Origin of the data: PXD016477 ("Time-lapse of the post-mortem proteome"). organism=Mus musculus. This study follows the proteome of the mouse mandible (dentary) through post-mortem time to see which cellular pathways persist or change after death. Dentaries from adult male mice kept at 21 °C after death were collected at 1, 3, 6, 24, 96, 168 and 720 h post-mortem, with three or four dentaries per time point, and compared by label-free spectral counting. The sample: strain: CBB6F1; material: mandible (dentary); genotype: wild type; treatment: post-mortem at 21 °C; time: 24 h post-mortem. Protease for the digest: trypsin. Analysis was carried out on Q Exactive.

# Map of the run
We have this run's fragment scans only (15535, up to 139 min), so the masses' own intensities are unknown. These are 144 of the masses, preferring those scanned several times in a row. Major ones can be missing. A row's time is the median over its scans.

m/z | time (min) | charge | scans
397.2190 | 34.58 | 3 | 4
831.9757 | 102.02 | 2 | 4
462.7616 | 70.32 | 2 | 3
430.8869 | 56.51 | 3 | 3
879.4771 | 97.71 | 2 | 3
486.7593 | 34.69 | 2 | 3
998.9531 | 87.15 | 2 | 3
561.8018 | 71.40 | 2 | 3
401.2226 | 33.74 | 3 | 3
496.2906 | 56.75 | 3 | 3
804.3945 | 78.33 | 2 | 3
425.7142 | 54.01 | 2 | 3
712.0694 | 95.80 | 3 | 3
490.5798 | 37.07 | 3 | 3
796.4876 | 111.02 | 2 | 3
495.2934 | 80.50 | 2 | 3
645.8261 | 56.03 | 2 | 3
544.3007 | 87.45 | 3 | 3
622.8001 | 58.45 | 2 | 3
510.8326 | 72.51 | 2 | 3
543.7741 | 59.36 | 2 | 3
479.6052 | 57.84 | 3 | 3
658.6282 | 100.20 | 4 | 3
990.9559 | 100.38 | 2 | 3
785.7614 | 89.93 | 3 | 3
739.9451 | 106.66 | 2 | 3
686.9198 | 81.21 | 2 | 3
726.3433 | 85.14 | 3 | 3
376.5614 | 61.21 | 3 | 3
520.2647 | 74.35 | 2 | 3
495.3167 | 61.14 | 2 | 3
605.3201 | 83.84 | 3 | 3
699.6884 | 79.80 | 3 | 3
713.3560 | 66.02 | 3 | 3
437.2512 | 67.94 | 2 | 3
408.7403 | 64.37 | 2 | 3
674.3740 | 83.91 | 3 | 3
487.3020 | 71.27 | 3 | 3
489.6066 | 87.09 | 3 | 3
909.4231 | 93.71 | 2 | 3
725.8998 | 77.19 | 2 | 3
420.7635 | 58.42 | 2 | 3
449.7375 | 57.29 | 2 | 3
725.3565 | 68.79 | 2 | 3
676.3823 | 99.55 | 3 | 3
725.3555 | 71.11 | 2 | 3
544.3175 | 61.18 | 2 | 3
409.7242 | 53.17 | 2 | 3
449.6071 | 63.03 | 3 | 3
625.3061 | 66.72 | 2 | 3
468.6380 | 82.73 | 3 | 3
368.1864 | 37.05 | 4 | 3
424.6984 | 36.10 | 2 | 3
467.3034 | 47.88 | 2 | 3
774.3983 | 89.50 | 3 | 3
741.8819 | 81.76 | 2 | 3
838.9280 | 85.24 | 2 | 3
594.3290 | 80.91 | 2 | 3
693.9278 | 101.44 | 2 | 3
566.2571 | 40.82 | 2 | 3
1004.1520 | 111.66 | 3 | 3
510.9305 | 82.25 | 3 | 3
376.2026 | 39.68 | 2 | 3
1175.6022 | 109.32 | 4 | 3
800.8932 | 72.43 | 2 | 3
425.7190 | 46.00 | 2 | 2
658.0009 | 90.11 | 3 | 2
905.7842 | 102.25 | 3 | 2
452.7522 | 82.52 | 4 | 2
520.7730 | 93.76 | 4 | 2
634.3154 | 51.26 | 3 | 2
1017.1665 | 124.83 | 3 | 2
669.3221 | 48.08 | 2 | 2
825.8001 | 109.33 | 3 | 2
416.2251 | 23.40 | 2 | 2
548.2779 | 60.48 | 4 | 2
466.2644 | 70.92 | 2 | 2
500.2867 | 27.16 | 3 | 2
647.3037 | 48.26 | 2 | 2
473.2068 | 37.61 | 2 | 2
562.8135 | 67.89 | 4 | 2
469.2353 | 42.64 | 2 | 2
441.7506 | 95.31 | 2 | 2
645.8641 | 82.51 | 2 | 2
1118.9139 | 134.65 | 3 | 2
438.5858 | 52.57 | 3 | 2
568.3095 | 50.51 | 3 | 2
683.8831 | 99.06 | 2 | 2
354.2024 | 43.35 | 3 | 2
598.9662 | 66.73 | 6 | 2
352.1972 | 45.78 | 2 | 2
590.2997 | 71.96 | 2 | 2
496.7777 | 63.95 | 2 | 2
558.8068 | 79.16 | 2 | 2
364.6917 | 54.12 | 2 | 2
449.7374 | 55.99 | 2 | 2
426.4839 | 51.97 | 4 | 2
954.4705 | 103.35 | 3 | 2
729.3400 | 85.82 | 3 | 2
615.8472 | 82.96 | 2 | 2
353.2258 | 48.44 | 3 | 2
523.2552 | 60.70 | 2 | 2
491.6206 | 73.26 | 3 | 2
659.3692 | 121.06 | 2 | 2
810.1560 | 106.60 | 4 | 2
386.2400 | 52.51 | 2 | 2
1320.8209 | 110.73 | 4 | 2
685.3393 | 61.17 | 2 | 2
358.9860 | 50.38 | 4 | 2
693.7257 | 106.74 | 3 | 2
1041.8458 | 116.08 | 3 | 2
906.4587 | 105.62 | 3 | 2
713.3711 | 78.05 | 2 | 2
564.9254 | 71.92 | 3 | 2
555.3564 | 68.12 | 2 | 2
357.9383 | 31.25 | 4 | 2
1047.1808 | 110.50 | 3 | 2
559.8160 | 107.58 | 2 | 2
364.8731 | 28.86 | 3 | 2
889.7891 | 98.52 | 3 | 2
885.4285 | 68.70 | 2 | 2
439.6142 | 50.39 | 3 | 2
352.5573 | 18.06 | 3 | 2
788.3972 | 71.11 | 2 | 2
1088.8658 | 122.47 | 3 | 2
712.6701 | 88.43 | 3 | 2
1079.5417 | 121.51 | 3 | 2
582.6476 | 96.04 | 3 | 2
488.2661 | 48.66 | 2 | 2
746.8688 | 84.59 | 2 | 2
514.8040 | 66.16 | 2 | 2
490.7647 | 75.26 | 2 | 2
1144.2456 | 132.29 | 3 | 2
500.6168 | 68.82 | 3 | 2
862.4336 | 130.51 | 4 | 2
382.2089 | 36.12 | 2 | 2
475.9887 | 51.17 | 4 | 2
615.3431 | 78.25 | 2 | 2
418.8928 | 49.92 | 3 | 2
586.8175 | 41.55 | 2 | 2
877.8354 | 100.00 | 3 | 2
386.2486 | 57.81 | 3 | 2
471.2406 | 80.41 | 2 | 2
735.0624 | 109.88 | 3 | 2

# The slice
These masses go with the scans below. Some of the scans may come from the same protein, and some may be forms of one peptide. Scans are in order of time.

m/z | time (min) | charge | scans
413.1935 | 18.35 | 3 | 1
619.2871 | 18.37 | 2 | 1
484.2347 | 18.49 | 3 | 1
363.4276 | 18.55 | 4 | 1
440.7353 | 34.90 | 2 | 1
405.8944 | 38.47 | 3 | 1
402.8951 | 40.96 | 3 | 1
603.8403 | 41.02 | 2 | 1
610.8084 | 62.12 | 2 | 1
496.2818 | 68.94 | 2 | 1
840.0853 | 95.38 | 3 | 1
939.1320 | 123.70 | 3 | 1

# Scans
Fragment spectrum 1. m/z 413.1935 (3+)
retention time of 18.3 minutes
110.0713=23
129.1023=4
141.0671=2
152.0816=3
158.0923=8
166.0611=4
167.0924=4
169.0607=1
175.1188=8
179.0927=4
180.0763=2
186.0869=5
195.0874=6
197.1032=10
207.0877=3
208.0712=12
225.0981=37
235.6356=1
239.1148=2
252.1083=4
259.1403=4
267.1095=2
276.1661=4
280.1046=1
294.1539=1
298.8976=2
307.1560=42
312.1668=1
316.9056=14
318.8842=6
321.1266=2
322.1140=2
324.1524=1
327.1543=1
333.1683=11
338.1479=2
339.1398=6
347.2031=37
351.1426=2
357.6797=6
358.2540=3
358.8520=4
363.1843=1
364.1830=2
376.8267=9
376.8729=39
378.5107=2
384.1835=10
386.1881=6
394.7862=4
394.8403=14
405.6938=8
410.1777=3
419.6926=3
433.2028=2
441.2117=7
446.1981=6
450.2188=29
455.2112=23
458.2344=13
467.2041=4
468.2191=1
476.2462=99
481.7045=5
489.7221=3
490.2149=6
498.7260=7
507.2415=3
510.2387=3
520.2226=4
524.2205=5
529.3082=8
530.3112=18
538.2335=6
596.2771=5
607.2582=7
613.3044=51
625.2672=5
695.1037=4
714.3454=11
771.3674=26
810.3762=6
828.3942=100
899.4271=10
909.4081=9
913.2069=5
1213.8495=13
Top candidate: SHNAGGTHEATR
Confidence: almost certain, 99%
Next best: none found
Peak identities: 828.3942 y8 | 476.2462 y4 | 613.3044 y5 | 307.1560 y5++ | 225.0981 b2 | 347.2031 y3 | 450.2188 y9++ | 771.3674 y7 | 110.0713 H immonium | 458.2344 y4-H2O | 714.3454 y6 | 384.1835 y11+++ | 899.4271 y9 | 197.1032 a2 | 405.6938 y8-H2O++ | 158.0923 y1-NH3 | 175.1188 y1 | 441.2117 y9-H2O++ | 498.7260 y10-NH3++ | 607.2582 b7-H2O | 357.6797 y6++ | 386.1881 y7++ | 339.1398 b3 | 810.3762 y8-H2O | 625.2672 b7 | 596.2771 y5-NH3 | 524.2205 b6 | 186.0869 internal NA | 481.7045 b10++ | 276.1661 y2 | 259.1403 y2-NH3 | 252.1083 internal HN | 207.0877 b2-H2O | 410.1777 b4 | 507.2415 y10++ | 321.1266 b3-H2O | 239.1148 internal TH | 338.1479 internal HEA | 322.1140 b3-NH3 | 267.1095 internal HE

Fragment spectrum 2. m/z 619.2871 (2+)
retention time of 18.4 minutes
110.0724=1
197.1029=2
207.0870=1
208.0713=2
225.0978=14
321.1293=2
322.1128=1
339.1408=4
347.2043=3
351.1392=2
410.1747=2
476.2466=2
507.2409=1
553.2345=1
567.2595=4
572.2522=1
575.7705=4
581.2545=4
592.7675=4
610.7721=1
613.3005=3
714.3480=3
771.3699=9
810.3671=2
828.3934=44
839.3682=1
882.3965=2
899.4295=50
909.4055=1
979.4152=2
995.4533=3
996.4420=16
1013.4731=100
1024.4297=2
The same neutral mass as scan 1, in a different charge state and at about the same time. The peaks in common include that scan's y3, y4, y5, y6, y7, y8, y9 and y10++.
Top candidate: SHNAGGTHEATR
Confidence: almost certain, 99%
Next best: none found
Peak identities: 1013.4731 y10 | 899.4295 y9 | 828.3934 y8 | 996.4420 y10-NH3 | 225.0978 b2 | 771.3699 y7 | 339.1408 b3 | 575.7705 y11++ | 567.2595 y11-NH3++ | 613.3005 y5 | 347.2043 y3 | 714.3480 y6 | 995.4533 y10-H2O | 410.1747 b4 | 197.1029 a2 | 321.1293 b3-H2O | 882.3965 y9-NH3 | 476.2466 y4 | 507.2409 y10++ | 610.7721 precursor-NH3++ | 110.0724 H immonium | 207.0870 b2-H2O | 322.1128 b3-NH3

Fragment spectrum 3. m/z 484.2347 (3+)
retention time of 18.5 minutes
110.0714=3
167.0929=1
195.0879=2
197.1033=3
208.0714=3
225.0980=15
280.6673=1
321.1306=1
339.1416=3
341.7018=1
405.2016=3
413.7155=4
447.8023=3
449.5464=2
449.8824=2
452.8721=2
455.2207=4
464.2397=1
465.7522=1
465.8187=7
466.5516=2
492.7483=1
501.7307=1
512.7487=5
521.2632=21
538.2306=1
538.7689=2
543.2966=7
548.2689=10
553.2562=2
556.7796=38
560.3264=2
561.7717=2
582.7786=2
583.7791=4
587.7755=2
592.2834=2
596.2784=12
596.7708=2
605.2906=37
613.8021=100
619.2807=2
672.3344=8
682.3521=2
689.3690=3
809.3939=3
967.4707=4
Against scan 2, this peptide measures about 213.12 Da heavier. Shared peaks include that scan's b2 and b3. Shifted by that mass, divided by the ion's charge: scan 2's y3 to 560.3264 (y5 here), y4 to 689.3690 (y6 here), y10++ to 613.8021 (y12++ here).
Top candidate: SHNAGGTHEATRGR
Confidence: almost certain, 99%
Next best: none found
Peak identities: 613.8021 y12++ | 556.7796 y11++ | 605.2906 y12-NH3++ | 521.2632 y10++ | 225.0980 b2 | 548.2689 y11-NH3++ | 672.3344 y6-NH3 | 543.2966 y5-NH3 | 512.7487 y10-NH3++ | 413.7155 y7++ | 455.2207 y13+++ | 967.4707 y9-NH3 | 339.1416 b3 | 197.1033 a2 | 405.2016 y7-NH3++ | 110.0714 H immonium | 809.3939 y7-NH3 | 689.3690 y6 | 560.3264 y5 | 464.2397 y8++ | 280.6673 y5++ | 492.7483 y9++ | 321.1306 b3-H2O

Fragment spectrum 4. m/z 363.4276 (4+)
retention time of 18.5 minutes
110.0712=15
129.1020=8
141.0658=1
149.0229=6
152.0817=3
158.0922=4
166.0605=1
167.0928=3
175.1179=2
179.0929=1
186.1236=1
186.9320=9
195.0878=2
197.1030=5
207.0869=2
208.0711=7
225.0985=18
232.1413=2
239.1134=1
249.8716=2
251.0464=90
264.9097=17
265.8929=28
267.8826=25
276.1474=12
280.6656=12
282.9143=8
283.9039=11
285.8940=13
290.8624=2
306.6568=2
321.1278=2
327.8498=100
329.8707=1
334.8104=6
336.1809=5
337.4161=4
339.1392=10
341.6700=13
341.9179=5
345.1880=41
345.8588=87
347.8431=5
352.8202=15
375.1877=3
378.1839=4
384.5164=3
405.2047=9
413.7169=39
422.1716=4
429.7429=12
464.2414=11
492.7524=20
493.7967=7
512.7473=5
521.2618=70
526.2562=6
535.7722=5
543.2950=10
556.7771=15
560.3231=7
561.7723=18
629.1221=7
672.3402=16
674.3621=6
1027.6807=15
The same neutral mass as scan 3, in a different charge state and at about the same time. Recurring here: scan 3's b3, y5, y5++, y7++, y8++, y9++, y10++ and y11++.
Top candidate: SHNAGGTHEATRGR
Confidence: almost certain, 99%
Next best: none found
Peak identities: 521.2618 y10++ | 345.1880 y6++ | 413.7169 y7++ | 492.7524 y9++ | 225.0985 b2 | 672.3402 y6-NH3 | 556.7771 y11++ | 110.0712 H immonium | 341.6700 y13++++ | 276.1474 y7+++ | 280.6656 y5++ | 464.2414 y8++ | 339.1392 b3 | 543.2950 y5-NH3 | 405.2047 y7-NH3++ | 560.3231 y5 | 512.7473 y10-NH3++ | 347.8431 y10+++ | 336.1809 y6-H2O++ | 197.1030 a2 | 341.9179 y13++++ iso1 | 158.0922 y1-NH3 | 232.1413 y2 | 207.0869 b2-H2O | 321.1278 b3-H2O | 175.1179 y1

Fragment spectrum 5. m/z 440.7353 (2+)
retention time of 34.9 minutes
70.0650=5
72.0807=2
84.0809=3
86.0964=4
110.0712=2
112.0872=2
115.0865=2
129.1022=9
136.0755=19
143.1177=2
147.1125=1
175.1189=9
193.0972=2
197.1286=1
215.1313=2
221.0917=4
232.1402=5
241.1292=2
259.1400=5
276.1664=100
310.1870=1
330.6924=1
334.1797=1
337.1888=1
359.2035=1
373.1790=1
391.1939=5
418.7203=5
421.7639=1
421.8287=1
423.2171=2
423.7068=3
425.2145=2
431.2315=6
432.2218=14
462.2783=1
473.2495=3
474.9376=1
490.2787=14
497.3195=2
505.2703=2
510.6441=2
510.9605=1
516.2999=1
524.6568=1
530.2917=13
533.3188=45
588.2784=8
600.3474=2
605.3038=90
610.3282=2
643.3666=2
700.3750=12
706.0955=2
Top candidate: YGLRDTR
Confidence: almost certain, 99%
Next best: none found
Peak identities: 276.1664 y2 | 605.3038 b5 | 136.0755 Y immonium | 490.2787 b4 | 432.2218 precursor-NH3++ | 700.3750 y6-NH3 | 175.1189 y1 | 588.2784 b5-NH3 | 259.1400 y2-NH3 | 391.1939 y3 | 86.0964 L/I immonium | 221.0917 b2 | 473.2495 b4-NH3 | 112.0872 R-NH3 immonium | 193.0972 a2 | 359.2035 y6++ | 330.6924 y5++ | 462.2783 a4 | 334.1797 b3 | 373.1790 y3-H2O

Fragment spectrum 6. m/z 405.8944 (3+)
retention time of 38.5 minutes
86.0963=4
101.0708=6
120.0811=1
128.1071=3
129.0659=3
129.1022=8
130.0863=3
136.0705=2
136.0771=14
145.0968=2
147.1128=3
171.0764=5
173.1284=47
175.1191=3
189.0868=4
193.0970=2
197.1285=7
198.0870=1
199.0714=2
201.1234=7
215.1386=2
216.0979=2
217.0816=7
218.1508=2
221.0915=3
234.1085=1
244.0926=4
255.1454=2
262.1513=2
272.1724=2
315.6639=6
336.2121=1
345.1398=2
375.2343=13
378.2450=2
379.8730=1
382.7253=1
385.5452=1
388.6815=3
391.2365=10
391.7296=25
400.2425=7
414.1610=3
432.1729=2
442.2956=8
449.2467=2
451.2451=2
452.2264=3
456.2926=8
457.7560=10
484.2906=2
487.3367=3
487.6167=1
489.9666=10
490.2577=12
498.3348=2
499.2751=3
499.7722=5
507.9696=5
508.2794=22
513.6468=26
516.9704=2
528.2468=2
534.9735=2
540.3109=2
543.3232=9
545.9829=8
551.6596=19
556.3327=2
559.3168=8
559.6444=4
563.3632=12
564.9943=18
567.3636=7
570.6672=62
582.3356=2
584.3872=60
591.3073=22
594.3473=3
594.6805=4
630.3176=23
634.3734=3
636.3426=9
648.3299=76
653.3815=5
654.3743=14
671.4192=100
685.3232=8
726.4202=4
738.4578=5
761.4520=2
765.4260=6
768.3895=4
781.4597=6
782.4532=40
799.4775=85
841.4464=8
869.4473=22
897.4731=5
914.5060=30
Top candidate: TVTDQSPRLAK
Confidence: almost certain, 99%
Next best: none found
Peak identities: 671.4192 y6 | 799.4775 y7 | 584.3872 y5 | 173.1284 a2 | 782.4532 y7-NH3 | 914.5060 y8 | 391.7296 y7-NH3++ | 508.2794 y9++ | 457.7560 y8++ | 391.2365 y7-H2O++ | 129.1022 y1-H2O | 217.0816 internal TD | 400.2425 y7++ | 567.3636 y5-NH3 | 201.1234 b2 | 101.0708 Q immonium | 781.4597 y7-H2O | 897.4731 y8-NH3 | 189.0868 internal TD-CO | 86.0963 L/I immonium | 244.0926 internal DQ | 130.0863 y1-NH3 | 147.1128 y1 | 487.3367 y4 | 499.2751 y9-H2O++ | 199.0714 internal TD-H2O | 432.1729 internal TDQS | 345.1398 internal TDQ | 216.0979 internal QS | 218.1508 y2 | 449.2467 y8-NH3++ | 198.0870 internal QS-H2O | 336.2121 y6++

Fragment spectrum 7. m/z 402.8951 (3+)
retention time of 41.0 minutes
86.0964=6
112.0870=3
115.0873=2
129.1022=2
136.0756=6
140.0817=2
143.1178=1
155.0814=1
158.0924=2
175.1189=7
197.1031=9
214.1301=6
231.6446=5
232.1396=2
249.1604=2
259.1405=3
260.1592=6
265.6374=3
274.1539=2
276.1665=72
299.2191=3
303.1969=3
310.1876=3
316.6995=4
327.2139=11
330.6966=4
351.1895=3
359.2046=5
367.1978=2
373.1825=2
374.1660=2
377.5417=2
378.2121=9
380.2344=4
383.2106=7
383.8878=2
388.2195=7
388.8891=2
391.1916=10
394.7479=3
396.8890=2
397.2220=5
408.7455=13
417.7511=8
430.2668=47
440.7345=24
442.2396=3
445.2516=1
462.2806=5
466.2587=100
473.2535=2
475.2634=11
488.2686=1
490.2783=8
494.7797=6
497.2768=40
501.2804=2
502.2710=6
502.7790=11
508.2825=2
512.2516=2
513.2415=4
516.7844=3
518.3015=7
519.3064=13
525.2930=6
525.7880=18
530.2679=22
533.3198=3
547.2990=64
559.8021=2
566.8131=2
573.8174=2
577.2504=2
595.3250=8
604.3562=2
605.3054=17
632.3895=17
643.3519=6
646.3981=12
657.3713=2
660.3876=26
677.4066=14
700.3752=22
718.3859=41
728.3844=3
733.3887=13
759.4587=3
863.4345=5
Against scan 5, the neutral mass is about 326.21 Da heavier. Shared peaks include scan 5's y1, y2, y3 and y6++. Moved by the same mass: scan 5's b2 to 547.2990 (b5 here), b3 to 660.3876 (b6 here).
Top candidate: GRLYGLRDTR
Confidence: almost certain, 99%
Next best: none found
Peak identities: 466.2587 b8++ | 276.1665 y2 | 547.2990 b5 | 497.2768 y8++ | 660.3876 b6 | 440.7345 y7++ | 530.2679 b5-NH3 | 700.3752 y6-NH3 | 632.3895 a6 | 519.3064 a5 | 408.7455 b7++ | 327.2139 b3 | 391.1916 y3 | 197.1031 b2-NH3 | 490.2783 b4 | 175.1189 y1 | 136.0756 Y immonium | 214.1301 b2 | 86.0964 L/I immonium | 643.3519 b6-NH3 | 359.2046 y6++ | 863.4345 y7-NH3 | 462.2806 a4 | 397.2220 precursor-NH3+++ | 330.6966 b6++ | 299.2191 a3 | 310.1876 b3-NH3 | 112.0870 R-NH3 immonium | 442.2396 internal GLRD | 516.7844 b9++ | 265.6374 b5-NH3++ | 259.1405 y2-NH3 | 566.8131 y9-NH3++ | 274.1539 b5++ | 383.8878 y9+++ | 396.8890 precursor-H2O+++ | 158.0924 y1-NH3 | 473.2535 b4-NH3 | 374.1660 y3-NH3 | 373.1825 y3-H2O | 488.2686 y8-H2O++

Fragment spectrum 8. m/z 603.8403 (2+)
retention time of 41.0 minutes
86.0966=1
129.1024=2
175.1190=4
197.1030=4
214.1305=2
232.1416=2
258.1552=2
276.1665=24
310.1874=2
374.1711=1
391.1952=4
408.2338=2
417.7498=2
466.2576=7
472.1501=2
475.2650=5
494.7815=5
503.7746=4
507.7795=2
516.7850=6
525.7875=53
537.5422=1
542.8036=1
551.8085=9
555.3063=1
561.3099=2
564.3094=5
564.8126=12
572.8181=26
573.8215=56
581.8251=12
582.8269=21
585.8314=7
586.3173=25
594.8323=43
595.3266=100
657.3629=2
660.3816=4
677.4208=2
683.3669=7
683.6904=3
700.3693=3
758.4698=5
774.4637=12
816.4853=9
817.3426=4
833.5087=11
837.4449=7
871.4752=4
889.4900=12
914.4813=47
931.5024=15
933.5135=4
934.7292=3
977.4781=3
Same neutral mass as scan 7, at another charge and at about the same time. Recurring here: scan 7's b2, b6, b8++, b9++, y1, y2 and y3.
Top candidate: GRLYGLRDTR
Confidence: highly likely, 95%
Next best: none found
Peak identities: 595.3266 precursor-NH3++ | 914.4813 b8-NH3 | 594.8323 precursor-H2O++ | 276.1665 y2 | 931.5024 b8 | 816.4853 b7 | 466.2576 b8++ | 516.7850 b9++ | 175.1190 y1 | 197.1030 b2-NH3 | 391.1952 y3 | 660.3816 b6 | 700.3693 y6-NH3 | 310.1874 b3-NH3 | 214.1305 b2 | 507.7795 b9-H2O++ | 258.1552 y2-H2O | 86.0966 L/I immonium | 374.1711 y3-NH3

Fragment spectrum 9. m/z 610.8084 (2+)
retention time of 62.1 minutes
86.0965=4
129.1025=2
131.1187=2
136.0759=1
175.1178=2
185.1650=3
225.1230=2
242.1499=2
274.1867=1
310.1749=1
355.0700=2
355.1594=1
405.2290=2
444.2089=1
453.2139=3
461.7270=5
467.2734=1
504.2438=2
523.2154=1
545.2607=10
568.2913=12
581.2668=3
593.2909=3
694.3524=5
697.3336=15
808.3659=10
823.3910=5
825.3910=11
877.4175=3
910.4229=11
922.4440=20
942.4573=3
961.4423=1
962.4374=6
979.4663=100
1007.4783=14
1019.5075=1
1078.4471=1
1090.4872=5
Top candidate: LQGPQEYMVR
Confidence: almost certain, 99%
Next best: none found
Peak identities: 979.4663 y8 | 922.4440 y7 | 697.3336 y5 | 568.2913 y4 | 825.3910 y6 | 808.3659 y6-NH3 | 545.2607 y9-H2O++ | 962.4374 y8-NH3 | 461.7270 y7++ | 86.0965 L/I immonium | 453.2139 y7-NH3++ | 405.2290 y3 | 242.1499 b2 | 225.1230 b2-NH3 | 175.1178 y1 | 136.0759 Y immonium | 274.1867 y2 | 355.1594 internal PQE

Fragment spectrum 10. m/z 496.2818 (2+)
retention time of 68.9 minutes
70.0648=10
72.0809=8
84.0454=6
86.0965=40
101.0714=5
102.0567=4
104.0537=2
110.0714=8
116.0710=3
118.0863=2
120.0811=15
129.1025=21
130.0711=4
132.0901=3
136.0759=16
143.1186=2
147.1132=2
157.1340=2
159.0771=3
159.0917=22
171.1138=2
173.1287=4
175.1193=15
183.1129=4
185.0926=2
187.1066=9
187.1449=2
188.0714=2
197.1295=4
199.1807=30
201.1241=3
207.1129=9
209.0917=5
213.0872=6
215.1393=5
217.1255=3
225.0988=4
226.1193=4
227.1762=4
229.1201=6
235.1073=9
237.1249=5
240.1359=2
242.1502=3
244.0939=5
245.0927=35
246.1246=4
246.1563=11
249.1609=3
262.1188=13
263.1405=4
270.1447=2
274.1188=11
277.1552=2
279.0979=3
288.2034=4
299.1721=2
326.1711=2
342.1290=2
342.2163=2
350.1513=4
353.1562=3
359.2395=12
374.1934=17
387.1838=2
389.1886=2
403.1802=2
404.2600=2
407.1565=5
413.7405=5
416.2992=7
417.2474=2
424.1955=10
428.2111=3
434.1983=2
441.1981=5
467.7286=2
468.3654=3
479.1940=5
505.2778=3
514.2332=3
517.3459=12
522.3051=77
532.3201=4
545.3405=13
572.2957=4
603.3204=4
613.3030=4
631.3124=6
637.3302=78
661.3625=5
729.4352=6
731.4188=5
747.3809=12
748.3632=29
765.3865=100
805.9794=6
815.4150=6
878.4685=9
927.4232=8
Top candidate: LLQDYLAR
Confidence: almost certain, 99%
Next best: none found
Peak identities: 765.3865 y6 | 637.3302 y5 | 522.3051 y4 | 86.0965 L/I immonium | 199.1807 a2 | 748.3632 y6-NH3 | 374.1934 y6-H2O++ | 136.0759 Y immonium | 175.1193 y1 | 359.2395 y3 | 747.3809 y6-H2O | 246.1563 y2 | 878.4685 y7 | 84.0454 Q-NH3 immonium | 407.1565 internal QDY | 101.0714 Q immonium | 244.0939 internal QD | 227.1762 b2 | 249.1609 internal YL-CO | 242.1502 internal LQ | 279.0979 internal DY | 505.2778 y4-NH3 | 342.2163 y3-NH3 | 277.1552 internal YL

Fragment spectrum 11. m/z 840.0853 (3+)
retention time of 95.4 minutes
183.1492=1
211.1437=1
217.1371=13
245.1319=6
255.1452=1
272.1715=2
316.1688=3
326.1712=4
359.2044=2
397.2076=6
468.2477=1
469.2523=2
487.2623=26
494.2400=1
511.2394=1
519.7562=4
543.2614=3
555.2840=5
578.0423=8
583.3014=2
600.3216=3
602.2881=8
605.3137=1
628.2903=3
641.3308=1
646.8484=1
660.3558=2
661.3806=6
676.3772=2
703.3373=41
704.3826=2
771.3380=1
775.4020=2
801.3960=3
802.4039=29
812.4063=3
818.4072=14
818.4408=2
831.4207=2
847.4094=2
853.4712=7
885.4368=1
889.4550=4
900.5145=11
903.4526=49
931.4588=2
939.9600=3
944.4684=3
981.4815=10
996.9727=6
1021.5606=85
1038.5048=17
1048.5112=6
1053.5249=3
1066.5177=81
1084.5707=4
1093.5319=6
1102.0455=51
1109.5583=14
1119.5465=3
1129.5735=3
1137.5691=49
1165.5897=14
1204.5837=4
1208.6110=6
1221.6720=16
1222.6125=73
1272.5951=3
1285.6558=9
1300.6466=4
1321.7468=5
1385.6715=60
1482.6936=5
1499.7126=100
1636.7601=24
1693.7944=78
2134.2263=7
Top candidate: MLAPLDALGHNYGVYTVTDQSPR
Confidence: almost certain, 99%
Next best: none found
Peak identities: 1499.7126 y13 | 1066.5177 y9 | 1693.7944 y15 | 1222.6125 y11 | 1385.6715 y12 | 1102.0455 y20++ | 903.4526 y8 | 1137.5691 y21++ | 703.3373 y6 | 802.4039 y7 | 487.2623 y4 | 1636.7601 y14 | 1165.5897 y10 | 217.1371 a2 | 602.2881 y5 | 1093.5319 y20-NH3++ | 245.1319 b2 | 996.9727 y18++ | 397.2076 internal APLD | 1048.5112 y9-H2O | 1482.6936 y13-NH3 | 1204.5837 y11-H2O | 326.1712 internal PLD | 1053.5249 y19++ | 316.1688 b3 | 469.2523 y4-H2O | 847.4094 y15++ | 359.2044 y3 | 272.1715 y2 | 583.3014 y10++ | 885.4368 y8-H2O | 641.3308 b6 | 255.1452 y2-NH3 | 183.1492 internal PL-CO | 211.1437 internal PL

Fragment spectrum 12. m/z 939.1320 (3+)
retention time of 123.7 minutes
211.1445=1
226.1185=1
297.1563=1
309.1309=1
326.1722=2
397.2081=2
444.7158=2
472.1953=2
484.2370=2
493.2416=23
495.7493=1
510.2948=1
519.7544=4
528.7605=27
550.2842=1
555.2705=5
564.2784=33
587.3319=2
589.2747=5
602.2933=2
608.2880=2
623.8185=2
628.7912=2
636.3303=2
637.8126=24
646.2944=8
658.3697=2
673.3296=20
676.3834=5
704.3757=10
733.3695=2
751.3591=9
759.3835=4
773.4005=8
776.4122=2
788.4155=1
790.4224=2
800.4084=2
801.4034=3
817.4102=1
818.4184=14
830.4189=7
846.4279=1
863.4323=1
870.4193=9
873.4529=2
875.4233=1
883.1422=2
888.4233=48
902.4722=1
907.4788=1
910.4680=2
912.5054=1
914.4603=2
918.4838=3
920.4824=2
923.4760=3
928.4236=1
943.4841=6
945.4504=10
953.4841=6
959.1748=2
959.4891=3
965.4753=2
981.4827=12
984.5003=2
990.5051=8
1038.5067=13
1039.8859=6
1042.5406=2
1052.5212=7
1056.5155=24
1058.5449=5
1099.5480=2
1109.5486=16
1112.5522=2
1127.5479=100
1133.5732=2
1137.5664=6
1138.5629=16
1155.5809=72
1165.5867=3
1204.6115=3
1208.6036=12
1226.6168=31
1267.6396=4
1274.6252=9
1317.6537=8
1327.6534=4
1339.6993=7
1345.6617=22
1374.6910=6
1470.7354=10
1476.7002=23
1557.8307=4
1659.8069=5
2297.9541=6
Top candidate: HPPLAAADDPAAFAMLAPLDALGHNYGV
Confidence: almost certain, 99%
Next best: none found
Peak identities: 1127.5479 b12 | 1155.5809 y11 | 888.4233 b9 | 564.2784 b12++ | 1226.6168 y12 | 528.7605 b11++ | 1056.5155 b11 | 637.8126 b13++ | 1476.7002 b15 | 493.2416 b10++ | 1345.6617 b14 | 673.3296 b14++ | 1109.5486 b12-H2O | 1138.5629 y11-NH3 | 1038.5067 b11-H2O | 1208.6036 y12-H2O | 945.4504 y9 | 1470.7354 y14 | 870.4193 b9-H2O | 1274.6252 b13 | 646.2944 y6 | 773.4005 b8 | 1339.6993 y13 | 830.4189 y8 | 1137.5664 y11-H2O | 589.2747 y5 | 555.2705 b12-H2O++ | 759.3835 y7 | 519.7544 b11-H2O++ | 1327.6534 b14-H2O | 984.5003 b20-H2O++ | 658.3697 b7 | 472.1953 internal GHNY | 484.2370 b10-H2O++ | 397.2081 internal APLD | 587.3319 b6 | 326.1722 internal PLD | 444.7158 b9++ | 928.4236 y9-NH3 | 309.1309 internal GHN | 510.2948 internal PLDAL | 211.1445 internal PL

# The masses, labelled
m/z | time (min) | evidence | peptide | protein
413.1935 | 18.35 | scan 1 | SHNAGGTHEATR | Cilp2
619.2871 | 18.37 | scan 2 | SHNAGGTHEATR | Cilp2
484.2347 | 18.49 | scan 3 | SHNAGGTHEATRGR | Cilp2
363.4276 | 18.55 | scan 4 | SHNAGGTHEATRGR | Cilp2
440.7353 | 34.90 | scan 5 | YGLRDTR | Cilp2
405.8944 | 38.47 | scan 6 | TVTDQSPRLAK | Cilp2
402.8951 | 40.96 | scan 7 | GRLYGLRDTR | Cilp2
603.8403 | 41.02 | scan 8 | GRLYGLRDTR | Cilp2
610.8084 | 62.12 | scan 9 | LQGPQEYMVR | Cilp2
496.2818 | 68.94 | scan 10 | LLQDYLAR | Cilp2
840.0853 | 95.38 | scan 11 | MLAPLDALGHNYGVYTVTDQSPR | Cilp2
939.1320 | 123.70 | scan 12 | HPPLAAADDPAAFAMLAPLDALGHNYGV | Cilp2

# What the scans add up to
- Scans 1, 2, 3, 4, 5, 6, 7, 8, 9, 10, 11 and 12: 9 peptides of Cartilage intermediate layer protein 2 (Cilp2, D3Z7H8). These scans cover residues 951-982 and 1032-1079 of its 1162 residues.